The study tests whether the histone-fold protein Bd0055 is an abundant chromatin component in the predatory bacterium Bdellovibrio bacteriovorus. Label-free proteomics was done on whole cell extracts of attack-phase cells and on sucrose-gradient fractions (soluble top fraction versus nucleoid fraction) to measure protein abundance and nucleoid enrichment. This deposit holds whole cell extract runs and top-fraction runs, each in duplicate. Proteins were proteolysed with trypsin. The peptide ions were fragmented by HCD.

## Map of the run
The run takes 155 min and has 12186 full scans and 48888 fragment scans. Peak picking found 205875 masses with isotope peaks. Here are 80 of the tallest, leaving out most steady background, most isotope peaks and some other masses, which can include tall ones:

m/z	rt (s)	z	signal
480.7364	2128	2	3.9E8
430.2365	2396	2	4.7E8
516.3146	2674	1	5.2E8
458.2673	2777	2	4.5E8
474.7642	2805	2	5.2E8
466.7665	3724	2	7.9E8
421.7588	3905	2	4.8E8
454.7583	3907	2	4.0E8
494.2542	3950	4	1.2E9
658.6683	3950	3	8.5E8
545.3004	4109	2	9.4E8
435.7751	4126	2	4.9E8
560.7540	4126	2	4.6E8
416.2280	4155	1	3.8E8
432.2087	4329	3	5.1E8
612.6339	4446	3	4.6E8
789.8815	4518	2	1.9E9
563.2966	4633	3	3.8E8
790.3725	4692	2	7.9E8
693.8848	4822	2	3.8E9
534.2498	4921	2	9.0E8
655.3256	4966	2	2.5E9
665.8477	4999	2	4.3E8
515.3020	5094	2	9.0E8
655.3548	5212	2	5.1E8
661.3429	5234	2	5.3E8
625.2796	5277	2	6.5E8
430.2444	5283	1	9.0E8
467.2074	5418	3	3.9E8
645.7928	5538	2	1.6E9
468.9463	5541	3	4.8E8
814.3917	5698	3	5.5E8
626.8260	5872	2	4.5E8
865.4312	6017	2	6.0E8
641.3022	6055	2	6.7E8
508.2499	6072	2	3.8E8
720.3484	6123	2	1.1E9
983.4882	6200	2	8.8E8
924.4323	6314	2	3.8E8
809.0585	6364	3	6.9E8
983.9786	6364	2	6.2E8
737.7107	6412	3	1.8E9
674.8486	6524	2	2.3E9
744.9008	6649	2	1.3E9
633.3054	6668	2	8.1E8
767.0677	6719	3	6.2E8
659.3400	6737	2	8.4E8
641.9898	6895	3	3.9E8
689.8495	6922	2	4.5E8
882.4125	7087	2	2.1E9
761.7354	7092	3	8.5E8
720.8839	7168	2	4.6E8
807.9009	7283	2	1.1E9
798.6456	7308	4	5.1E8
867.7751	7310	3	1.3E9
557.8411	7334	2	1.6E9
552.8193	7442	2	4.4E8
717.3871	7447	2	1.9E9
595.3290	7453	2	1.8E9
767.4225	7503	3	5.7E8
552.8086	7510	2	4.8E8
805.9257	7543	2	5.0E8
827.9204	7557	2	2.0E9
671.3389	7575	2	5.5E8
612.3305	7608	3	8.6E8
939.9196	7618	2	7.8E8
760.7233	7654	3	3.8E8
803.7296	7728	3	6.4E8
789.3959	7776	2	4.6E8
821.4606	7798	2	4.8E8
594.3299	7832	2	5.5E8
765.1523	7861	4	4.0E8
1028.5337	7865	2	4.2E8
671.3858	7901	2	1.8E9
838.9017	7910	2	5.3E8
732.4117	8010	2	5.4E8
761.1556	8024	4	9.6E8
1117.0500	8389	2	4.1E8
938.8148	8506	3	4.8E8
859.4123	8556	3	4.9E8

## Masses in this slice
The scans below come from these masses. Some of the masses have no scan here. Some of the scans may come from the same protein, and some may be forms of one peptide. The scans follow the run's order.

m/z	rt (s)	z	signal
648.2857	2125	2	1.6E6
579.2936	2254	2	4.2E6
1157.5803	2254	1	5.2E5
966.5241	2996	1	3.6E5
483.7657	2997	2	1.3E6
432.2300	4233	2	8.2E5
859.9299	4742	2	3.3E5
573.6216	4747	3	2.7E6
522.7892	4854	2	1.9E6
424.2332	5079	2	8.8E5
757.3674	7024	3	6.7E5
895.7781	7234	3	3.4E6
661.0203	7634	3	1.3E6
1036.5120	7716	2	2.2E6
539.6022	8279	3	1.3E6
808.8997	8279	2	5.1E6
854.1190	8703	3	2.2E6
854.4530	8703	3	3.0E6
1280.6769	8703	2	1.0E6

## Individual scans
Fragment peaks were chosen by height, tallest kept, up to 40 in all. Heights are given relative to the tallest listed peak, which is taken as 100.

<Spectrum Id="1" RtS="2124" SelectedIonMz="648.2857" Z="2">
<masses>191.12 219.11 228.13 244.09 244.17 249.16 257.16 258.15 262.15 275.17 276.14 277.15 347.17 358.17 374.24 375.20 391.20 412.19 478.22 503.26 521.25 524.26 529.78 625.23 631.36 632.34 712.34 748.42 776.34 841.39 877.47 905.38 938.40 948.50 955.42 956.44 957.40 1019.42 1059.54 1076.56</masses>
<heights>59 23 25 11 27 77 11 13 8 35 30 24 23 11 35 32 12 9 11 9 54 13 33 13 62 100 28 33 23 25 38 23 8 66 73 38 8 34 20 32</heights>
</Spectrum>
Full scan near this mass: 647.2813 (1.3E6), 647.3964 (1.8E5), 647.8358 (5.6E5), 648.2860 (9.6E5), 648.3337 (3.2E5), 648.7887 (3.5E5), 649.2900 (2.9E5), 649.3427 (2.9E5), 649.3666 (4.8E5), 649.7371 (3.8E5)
Marked peaks:
776.34	y6
905.38	y7 +E
1019.42	y8 +N
277.15	b2 +YL
391.20	b3 +N
524.26	y4-CH4SO
712.34	y6-CH4SO
955.42	y8-CH4SO
957.40	b8-NH3
249.16	a2
Proposed sequence: YLNESTHEM[+15.9949]R, 90%
Protein: Fe(3+) dicitrate transport protein FecA (fecA, P13036, Escherichia coli)

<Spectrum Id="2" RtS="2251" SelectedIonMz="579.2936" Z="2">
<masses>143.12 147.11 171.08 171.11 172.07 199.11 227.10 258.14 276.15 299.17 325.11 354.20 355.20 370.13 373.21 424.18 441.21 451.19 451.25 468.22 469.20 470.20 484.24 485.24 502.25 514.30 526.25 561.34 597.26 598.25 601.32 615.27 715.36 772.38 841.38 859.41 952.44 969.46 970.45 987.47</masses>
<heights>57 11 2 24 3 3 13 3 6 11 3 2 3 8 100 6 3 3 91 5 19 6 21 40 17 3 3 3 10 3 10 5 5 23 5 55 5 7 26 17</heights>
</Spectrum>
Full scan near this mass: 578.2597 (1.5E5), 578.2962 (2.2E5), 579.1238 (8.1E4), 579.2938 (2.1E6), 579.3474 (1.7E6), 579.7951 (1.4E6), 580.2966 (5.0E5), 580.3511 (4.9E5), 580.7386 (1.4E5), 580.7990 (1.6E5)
Marked peaks:
147.11	y1 +K
276.15	y2 +E
373.21	y3 +P
502.25	y4 +E
601.32	y5 +V
715.36	y6 +N
772.38	y7 +G
859.41	y8 +S
987.47	y9 +Q
171.11	b2 +AV
299.17	b3 +Q
258.14	y2-H2O
355.20	y3-H2O
484.24	y4-H2O
969.46	y9-H2O
970.45	y9-NH3
485.24	y9-H2O++
143.12	a2
172.07	GN internal
199.11	EP-CO internal
227.10	EP internal
Proposed sequence: AVQSGNVEPEK, 99%
Protein: Fe(3+) dicitrate transport protein FecA (fecA, P13036, Escherichia coli)

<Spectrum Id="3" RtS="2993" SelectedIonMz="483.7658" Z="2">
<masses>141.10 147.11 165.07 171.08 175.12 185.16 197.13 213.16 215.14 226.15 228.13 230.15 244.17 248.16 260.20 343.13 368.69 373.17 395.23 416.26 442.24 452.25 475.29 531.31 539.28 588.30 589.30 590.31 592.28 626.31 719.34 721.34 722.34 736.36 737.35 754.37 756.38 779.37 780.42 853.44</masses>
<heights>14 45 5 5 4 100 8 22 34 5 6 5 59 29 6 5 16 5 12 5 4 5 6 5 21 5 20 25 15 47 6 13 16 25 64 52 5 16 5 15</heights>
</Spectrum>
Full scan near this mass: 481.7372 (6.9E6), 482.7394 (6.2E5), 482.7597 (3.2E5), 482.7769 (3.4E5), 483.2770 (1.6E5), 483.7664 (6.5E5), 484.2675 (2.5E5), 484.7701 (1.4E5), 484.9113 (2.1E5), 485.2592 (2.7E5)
Marked peaks:
147.11	y1 +K
248.16	y2 +T
395.23	y3 +F
539.28	y5 +GS
626.31	y6 +S
754.37	y7 +Q
853.44	y8 +V
213.16	b2 +LV
230.15	y2-H2O
736.36	y7-H2O
737.35	y7-NH3
368.69	y7-H2O++
185.16	a2
228.13	VQ internal
Proposed sequence: LVQSGSFTK, 99%
Protein: Transcriptional regulator (lysR, Q6MP58)

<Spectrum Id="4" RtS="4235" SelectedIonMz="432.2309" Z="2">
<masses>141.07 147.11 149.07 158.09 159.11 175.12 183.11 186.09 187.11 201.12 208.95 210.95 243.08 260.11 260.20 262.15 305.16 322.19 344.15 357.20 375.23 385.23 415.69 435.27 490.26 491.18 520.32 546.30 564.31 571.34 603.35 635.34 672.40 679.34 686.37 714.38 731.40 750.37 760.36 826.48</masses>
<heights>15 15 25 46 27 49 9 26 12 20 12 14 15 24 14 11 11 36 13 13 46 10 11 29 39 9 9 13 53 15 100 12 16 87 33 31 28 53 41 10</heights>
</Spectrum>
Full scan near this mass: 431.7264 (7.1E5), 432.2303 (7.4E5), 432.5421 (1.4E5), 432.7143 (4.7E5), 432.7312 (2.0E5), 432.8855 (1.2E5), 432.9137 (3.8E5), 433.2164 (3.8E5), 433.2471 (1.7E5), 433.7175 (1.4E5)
Marked peaks:
147.11	y1 +K
260.20	y2 +L
520.32	y4 +M[+15.9949]L
635.34	y5 +D
750.37	y6 +D
344.15	b3 +LDD
491.18	b4 +M[+15.9949]
571.34	y5-CH4SO
686.37	y6-CH4SO
201.12	a2
Proposed sequence: LDDM[+15.9949]LLK, 65%; else IDDLM[+15.9949]LK, 25%
Another sequence also explains some of the peaks.
Protein: Cysteine--tRNA ligase (cysS, Q6MKR7), if the peptide is right
Probably mixed in: MQLDISR (2+, m/z 431.73): y1 175.12, b2 260.11, y2 262.15, y3 375.23, y4 490.26, y5 603.35, y6 731.40

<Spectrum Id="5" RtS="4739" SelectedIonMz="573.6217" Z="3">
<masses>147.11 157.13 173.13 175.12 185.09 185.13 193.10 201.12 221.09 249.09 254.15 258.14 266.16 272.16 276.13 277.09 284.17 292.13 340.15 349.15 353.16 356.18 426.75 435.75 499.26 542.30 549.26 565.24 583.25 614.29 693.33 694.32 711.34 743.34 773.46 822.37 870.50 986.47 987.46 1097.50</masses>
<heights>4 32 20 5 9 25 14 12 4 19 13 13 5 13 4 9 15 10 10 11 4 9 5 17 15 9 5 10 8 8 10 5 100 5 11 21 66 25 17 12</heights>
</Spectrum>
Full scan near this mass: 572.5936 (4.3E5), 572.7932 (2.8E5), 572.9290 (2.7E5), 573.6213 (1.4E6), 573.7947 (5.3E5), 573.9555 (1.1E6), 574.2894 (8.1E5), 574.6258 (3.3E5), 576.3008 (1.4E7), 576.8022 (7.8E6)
Marked peaks:
147.11	y1 +K
284.17	y2 +H
499.26	y4 +SQ
614.29	y5 +D
711.34	y6 +P
356.18	y6++
986.47	y8 +FQ
185.13	b2 +LA
272.16	b3 +S
266.16	y2-H2O
693.33	y6-H2O
694.32	y6-NH3
822.37	y7-NH3
1097.50	y9-NH3
254.15	b3-H2O
157.13	a2
173.13	SL-CO internal
193.10	GY-CO internal
201.12	SL internal
221.09	GY internal
258.14	SLG internal
276.13	QF internal
292.13	YQ internal
349.15	GYQ internal
565.24	PDSQH internal
Proposed sequence: LASLGYQFQPDSQHK, 99%
Protein: Fe(3+) dicitrate transport protein FecA (fecA, P13036, Escherichia coli)

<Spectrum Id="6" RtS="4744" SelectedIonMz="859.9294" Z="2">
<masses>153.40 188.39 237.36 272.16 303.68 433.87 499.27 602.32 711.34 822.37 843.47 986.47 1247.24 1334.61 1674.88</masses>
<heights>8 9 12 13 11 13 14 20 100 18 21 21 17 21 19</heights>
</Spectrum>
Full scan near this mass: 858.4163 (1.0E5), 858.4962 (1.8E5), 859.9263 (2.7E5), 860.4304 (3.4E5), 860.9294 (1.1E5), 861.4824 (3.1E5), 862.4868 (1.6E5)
The same neutral mass as scan 5, in a different charge state and at about the same time. The peaks in common include that scan's b3, y4, y6 and y8.
Marked peaks:
499.27	y4
711.34	y6 +PD
986.47	y8 +FQ
1334.61	y11 +GYQ
272.16	b3 +LAS
822.37	y7-NH3
Proposed sequence: LASLGYQFQPDSQHK, 90%
Protein: Fe(3+) dicitrate transport protein FecA (fecA, P13036, Escherichia coli)

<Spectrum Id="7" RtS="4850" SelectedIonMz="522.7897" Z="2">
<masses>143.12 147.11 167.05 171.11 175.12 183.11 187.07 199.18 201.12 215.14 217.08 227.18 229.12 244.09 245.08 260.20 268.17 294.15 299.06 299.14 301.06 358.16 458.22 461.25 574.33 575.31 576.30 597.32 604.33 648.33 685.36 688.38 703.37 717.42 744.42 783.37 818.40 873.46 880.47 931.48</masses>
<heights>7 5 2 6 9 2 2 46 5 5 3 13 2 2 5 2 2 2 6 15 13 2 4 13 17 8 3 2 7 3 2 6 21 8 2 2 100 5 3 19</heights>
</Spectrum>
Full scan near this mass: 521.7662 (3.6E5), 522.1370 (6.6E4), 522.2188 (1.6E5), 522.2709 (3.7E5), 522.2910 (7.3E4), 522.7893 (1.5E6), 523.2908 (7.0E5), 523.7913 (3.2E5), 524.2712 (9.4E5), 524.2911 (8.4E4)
Marked peaks:
175.12	y1 +R
461.25	y4 +NAT
574.33	y5 +L
703.37	y6 +E
818.40	y7 +D
931.48	y8 +L
227.18	b2 +LL
685.36	y6-H2O
199.18	a2
201.12	LD-CO internal
217.08	DE-CO internal
229.12	LD internal
245.08	DE internal
358.16	LDE internal
Proposed sequence: LLDELNATR, 99%
Protein: ATP-dependent RNA helicase (B9G79_16745, A0A1Z3NCA9)

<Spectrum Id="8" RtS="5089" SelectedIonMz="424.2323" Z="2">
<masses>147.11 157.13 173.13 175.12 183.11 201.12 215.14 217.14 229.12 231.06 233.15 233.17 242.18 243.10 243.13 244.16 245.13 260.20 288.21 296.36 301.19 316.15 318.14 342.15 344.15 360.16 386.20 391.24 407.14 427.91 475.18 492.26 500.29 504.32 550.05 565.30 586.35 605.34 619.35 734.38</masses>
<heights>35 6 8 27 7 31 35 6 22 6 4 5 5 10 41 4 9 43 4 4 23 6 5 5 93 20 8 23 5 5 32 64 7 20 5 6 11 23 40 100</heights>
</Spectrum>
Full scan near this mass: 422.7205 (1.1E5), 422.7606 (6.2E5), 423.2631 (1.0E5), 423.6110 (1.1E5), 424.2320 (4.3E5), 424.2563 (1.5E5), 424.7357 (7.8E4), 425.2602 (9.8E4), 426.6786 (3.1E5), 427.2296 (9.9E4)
Marked peaks:
147.11	y1 +K
260.20	y2 +L
391.24	y3 +M
504.32	y4 +L
619.35	y5 +D
734.38	y6 +D
229.12	b2 +ID
344.15	b3 +D
242.18	y2-H2O
201.12	a2
316.15	a3
217.14	LM-CO internal
231.06	DD internal
245.13	LM internal
360.16	DLM internal
475.18	DDLM internal
Proposed sequence: IDDLMLK, 90%; else LDDMLLK, 5%
Another sequence also explains some of the peaks.
Protein: Fe(3+) dicitrate transport protein FecA (fecA, P13036, Escherichia coli)

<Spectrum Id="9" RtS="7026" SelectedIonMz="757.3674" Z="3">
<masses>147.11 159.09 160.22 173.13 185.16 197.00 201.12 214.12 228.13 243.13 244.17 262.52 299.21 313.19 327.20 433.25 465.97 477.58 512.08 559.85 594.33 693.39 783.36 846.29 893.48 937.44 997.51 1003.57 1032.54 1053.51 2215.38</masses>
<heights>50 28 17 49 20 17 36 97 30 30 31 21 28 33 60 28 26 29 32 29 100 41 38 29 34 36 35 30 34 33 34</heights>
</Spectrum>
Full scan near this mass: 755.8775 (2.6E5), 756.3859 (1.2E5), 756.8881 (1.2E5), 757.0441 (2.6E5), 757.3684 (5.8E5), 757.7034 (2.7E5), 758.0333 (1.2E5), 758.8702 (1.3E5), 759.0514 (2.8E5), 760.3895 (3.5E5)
Marked peaks:
147.11	y1 +K
594.33	y5
693.39	y6 +V
893.48	y8 +EA
1053.51	y9 +C[+57.0215]
214.12	b3 +GGV
327.20	b4 +I
299.21	a4
228.13	AVG internal
Proposed sequence: GGVIVFTGNQENC[+57.0215]EAVGNYLK at M+1, 70%; else GGVIVFTGN[+0.9840]QENC[+57.0215]EAVGNYLK, 10%; else GGVIVFTGNQEN[+0.9840]C[+57.0215]EAVGNYLK, 5%
The 1 Da shift has two readings: isotope or deamidation.
Protein: ATP-dependent RNA helicase (B9G79_16745, A0A1Z3NCA9)

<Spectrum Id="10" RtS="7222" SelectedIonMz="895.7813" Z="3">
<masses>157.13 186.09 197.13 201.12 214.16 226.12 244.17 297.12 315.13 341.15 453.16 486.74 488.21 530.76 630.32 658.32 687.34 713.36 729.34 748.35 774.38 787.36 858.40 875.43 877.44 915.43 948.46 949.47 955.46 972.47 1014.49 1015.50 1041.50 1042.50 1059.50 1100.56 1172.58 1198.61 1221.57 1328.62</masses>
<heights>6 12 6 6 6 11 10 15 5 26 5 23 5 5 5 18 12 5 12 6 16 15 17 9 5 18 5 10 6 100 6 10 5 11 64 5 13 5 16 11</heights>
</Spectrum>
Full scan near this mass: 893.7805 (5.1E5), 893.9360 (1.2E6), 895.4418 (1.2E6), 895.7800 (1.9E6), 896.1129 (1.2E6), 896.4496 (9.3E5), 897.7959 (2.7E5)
Marked peaks:
244.17	y2 +PK
687.34	y6
774.38	y7 +S
875.43	y8 +T
972.47	y9 +P
486.74	y9++
1059.50	y10 +S
1172.58	y11 +L
1198.61	b12
858.40	y8-NH3
955.46	y9-NH3
1041.50	y10-H2O
157.13	a2
186.09	GQ internal
201.12	LS internal
226.12	PQ internal
297.12	EGQ-H2O internal
315.13	EGQ internal
341.15	PQD internal
488.21	PQDF internal
658.32	PQDFGI internal
1042.50	y10-H2O isotope
Proposed sequence: AIPQDFGIEAGVEGQLSPTSSQNNPK at M+1, 90%
Protein: Fe(3+) dicitrate transport protein FecA (fecA, P13036, Escherichia coli)

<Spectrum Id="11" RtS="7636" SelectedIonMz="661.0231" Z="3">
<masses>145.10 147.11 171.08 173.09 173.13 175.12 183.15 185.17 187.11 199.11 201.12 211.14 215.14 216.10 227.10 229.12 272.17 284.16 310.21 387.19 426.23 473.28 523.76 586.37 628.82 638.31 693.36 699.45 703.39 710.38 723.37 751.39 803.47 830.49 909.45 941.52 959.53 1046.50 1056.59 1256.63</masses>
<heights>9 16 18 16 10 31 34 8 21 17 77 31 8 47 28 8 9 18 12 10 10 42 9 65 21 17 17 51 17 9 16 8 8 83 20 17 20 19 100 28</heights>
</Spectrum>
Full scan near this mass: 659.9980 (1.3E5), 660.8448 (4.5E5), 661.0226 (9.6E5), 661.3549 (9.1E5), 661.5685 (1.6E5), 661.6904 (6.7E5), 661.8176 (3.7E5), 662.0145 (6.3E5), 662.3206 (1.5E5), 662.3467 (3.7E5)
Marked peaks:
175.12	y1 +R
473.28	y4 +NLA
586.37	y5 +L
699.45	y6 +L
830.49	y7 +M
959.53	y8 +E
1056.59	y9 +P
216.10	b2 +TN
426.23	b4 +PI
941.52	y8-H2O
145.10	TA-CO internal
173.09	TA internal
173.13	VT-CO internal
183.15	PI-CO internal
199.11	PE-CO internal
201.12	VT internal
211.14	PI internal
227.10	PE internal
310.21	PIV internal
Proposed sequence: TNPIVTANNPEMLLNLAR, 99%
Protein: Transcriptional regulator (lysR, Q6MP58)

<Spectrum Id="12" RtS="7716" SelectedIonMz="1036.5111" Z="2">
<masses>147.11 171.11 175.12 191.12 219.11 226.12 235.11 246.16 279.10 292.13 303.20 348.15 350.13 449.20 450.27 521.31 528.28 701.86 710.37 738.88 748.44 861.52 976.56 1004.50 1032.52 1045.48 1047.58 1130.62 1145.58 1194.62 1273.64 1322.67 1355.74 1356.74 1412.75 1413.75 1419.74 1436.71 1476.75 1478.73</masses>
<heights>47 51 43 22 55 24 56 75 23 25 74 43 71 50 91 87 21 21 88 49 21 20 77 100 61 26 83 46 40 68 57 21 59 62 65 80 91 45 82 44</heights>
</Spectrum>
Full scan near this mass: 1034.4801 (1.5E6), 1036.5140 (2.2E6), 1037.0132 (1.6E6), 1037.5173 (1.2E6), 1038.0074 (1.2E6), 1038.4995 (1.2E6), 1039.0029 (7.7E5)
Marked peaks:
147.11	y1 +K
303.20	y3 +GV
450.27	y4 +F
521.31	y5 +A
748.44	y7 +NL
861.52	y8 +L
976.56	y9 +D
1047.58	y10 +A
1194.62	y11 +M[+15.9949]
1322.67	y12 +Q
1419.74	y13 +P
710.37	y13++
1476.75	y14 +G
738.88	y14++
171.11	b2 +VA
449.20	b4 +YD
1130.62	y11-CH4SO
1355.74	y13-CH4SO
701.86	y13-NH3++
1412.75	y14-CH4SO
191.12	AF-CO internal
219.11	AF internal
226.12	PQ internal
235.11	AY internal
279.10	YD internal
350.13	AYD internal
1356.74	y13-CH4SO isotope
1413.75	y14-CH4SO isotope
Proposed sequence: VAYDFGPQM[+15.9949]ADLNLAFGVK, 99%
Protein: Fe(3+) dicitrate transport protein FecA (fecA, P13036, Escherichia coli)

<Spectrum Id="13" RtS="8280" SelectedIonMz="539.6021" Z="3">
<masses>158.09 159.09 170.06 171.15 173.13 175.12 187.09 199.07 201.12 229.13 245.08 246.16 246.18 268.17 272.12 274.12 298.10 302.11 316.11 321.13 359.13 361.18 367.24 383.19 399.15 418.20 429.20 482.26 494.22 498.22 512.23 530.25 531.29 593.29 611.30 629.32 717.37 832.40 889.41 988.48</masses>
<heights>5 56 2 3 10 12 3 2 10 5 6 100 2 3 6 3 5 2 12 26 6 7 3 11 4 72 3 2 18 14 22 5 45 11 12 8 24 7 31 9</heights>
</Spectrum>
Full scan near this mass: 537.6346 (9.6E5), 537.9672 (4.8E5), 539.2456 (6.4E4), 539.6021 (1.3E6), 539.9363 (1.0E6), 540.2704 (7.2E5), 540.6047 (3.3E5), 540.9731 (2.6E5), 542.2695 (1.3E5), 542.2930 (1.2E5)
Marked peaks:
175.12	y1 +R
246.16	y2 +A
361.18	y3 +D
418.20	y4 +G
531.29	y5 +L
717.37	y6 +W
832.40	y7 +D
889.41	y8 +G
988.48	y9 +V
245.08	b2 +ED
316.11	b3 +A
429.20	b4 +L
530.25	b5 +T
629.32	b6 +V
158.09	y1-NH3
229.13	y2-NH3
298.10	b3-H2O
512.23	b5-H2O
611.30	b6-H2O
173.13	TV-CO internal
201.12	TV internal
272.12	VGD internal
274.12	DW-CO internal
302.11	DW internal
359.13	GDW internal
159.09	imm. W
Proposed sequence: EDALTVVGDWLGDAR, 99%
Protein: Fe(3+) dicitrate transport protein FecA (fecA, P13036, Escherichia coli)

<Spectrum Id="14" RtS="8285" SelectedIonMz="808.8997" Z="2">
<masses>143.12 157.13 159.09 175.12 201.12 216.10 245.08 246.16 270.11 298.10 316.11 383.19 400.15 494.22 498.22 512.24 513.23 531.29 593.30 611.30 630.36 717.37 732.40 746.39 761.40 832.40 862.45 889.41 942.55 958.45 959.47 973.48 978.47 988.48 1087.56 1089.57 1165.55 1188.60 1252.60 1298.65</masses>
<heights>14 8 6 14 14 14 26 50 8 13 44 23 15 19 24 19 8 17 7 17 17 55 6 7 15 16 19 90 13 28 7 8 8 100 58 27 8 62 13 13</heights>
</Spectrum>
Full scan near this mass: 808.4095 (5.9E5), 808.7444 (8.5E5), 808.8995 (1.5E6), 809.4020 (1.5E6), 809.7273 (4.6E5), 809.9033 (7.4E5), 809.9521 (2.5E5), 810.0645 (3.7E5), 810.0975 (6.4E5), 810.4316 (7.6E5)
Same neutral mass as scan 13, at another charge and at about the same time. Recurring here: scan 13's b3, y1, y2, y5, y6, y7, y8 and y9.
Marked peaks:
175.12	y1 +R
246.16	y2 +A
531.29	y5 +LGD
717.37	y6 +W
832.40	y7 +D
889.41	y8 +G
988.48	y9 +V
1087.56	y10 +V
1188.60	y11 +T
245.08	b2 +ED
316.11	b3 +A
298.10	b3-H2O
512.24	b5-H2O
611.30	b6-H2O
201.12	TV internal
159.09	imm. W
Proposed sequence: EDALTVVGDWLGDAR, 99%
Protein: Fe(3+) dicitrate transport protein FecA (fecA, P13036, Escherichia coli)

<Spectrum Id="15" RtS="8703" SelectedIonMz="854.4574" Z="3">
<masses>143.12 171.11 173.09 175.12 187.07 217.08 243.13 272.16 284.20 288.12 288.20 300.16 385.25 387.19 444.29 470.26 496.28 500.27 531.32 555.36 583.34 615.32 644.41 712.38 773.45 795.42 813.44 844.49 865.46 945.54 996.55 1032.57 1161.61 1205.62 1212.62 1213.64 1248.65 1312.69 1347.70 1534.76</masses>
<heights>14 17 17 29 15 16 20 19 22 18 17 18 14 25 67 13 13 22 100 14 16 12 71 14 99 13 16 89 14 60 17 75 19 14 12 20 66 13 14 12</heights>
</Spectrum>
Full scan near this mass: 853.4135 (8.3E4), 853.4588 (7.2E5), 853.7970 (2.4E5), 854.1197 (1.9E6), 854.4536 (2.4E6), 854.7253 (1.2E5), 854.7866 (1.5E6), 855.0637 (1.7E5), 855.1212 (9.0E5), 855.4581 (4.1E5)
Marked peaks:
175.12	y1 +R
288.20	y2 +I
444.29	y4 +GV
531.32	y5 +S
644.41	y6 +I
773.45	y7 +E
844.49	y8 +A
945.54	y9 +T
1032.57	y10 +S
1161.61	y11 +E
1248.65	y12 +S
1347.70	y13 +V
171.11	b2 +GL
284.20	b3 +I
470.26	b5 +EG
583.34	b6 +L
712.38	b7 +E
813.44	b8 +T
1213.64	b12
1312.69	b13 +V
865.46	y17-H2O++
795.42	b8-H2O
143.12	a2
173.09	TA internal
187.07	EG internal
217.08	SE internal
243.13	IE internal
272.16	LTG internal
288.12	TGE internal
300.16	IEG internal
387.19	TGEV internal
Proposed sequence: GLIEGLETLTGEVSESTAEISGVIR at M+1, 90%
Protein: Transcriptional regulator (lysR, Q6MP58)

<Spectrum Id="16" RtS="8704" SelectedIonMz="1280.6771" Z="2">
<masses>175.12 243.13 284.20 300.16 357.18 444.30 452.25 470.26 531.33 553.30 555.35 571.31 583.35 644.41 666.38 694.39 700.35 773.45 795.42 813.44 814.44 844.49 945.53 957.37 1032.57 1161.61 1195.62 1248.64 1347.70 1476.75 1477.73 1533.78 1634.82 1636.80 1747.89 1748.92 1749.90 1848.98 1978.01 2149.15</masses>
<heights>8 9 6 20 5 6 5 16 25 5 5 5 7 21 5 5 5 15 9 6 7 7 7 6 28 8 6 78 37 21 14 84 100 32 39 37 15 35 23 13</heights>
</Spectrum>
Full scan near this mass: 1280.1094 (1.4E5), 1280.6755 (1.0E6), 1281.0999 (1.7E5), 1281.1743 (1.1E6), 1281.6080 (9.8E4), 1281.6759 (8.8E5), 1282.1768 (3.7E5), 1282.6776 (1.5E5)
Marked peaks:
175.12	y1 +R
444.30	y4 +GVI
531.33	y5 +S
644.41	y6 +I
773.45	y7 +E
844.49	y8 +A
945.53	y9 +T
1032.57	y10 +S
1161.61	y11 +E
1248.64	y12 +S
1347.70	y13 +V
1476.75	y14 +E
1533.78	y15 +G
1634.82	y16 +T
1747.89	y17 +L
1848.98	y18 +T
1978.01	y19 +E
1195.62	y23++
284.20	b3 +GLI
470.26	b5 +EG
583.35	b6 +L
813.44	b8 +ET
452.25	b5-H2O
694.39	b7-H2O
795.42	b8-H2O
555.35	a6
243.13	IE internal
300.16	IEG internal
Proposed sequence: GLIEGLETLTGEVSESTAEISGVIR, 99%
Protein: Transcriptional regulator (lysR, Q6MP58)

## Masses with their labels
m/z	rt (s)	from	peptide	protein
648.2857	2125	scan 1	YLNESTHEM[+15.9949]R	fecA
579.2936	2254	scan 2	AVQSGNVEPEK	fecA
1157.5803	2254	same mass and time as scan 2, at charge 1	AVQSGNVEPEK	fecA
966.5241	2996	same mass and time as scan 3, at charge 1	LVQSGSFTK	lysR
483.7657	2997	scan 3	LVQSGSFTK	lysR
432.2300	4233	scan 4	LDDM[+15.9949]LLK (uncertain)	cysS, if the peptide is right
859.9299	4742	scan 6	LASLGYQFQPDSQHK	fecA
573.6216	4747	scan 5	LASLGYQFQPDSQHK	fecA
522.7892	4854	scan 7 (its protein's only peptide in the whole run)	LLDELNATR	ATP-dependent RNA helicase (A0A1Z3NCA9) (rests on one peptide)
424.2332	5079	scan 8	IDDLMLK	fecA
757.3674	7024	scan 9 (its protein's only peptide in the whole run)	GGVIVFTGNQENC[+57.0215]EAVGNYLK at M+1 (uncertain)	ATP-dependent RNA helicase (A0A1Z3NCA9) (rests on one peptide)
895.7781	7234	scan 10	AIPQDFGIEAGVEGQLSPTSSQNNPK at M+1	fecA
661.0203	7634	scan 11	TNPIVTANNPEMLLNLAR	lysR
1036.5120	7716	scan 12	VAYDFGPQM[+15.9949]ADLNLAFGVK	fecA
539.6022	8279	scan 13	EDALTVVGDWLGDAR	fecA
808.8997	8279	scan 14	EDALTVVGDWLGDAR	fecA
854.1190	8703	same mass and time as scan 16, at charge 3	GLIEGLETLTGEVSESTAEISGVIR	lysR
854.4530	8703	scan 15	GLIEGLETLTGEVSESTAEISGVIR at M+1	lysR
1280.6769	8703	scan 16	GLIEGLETLTGEVSESTAEISGVIR	lysR

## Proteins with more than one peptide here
- Scans 1, 2, 5, 6, 8, 10, 12, 13 and 14: 7 peptides of Fe(3+) dicitrate transport protein FecA (fecA, P13036, Escherichia coli). These scans cover residues 112-126, 251-276, 313-319, 372-386, 443-452, 559-569 and 721-739 of its 774 residues.
- Scans 3, 11, 15 and 16: 3 peptides of Transcriptional regulator (lysR, Q6MP58). These scans cover residues 28-36, 86-110 and 228-245 of its 312 residues.
- Scans 7 and 9: 2 peptides of ATP-dependent RNA helicase (B9G79_16745, A0A1Z3NCA9). These scans cover residues 262-291 of its 473 residues.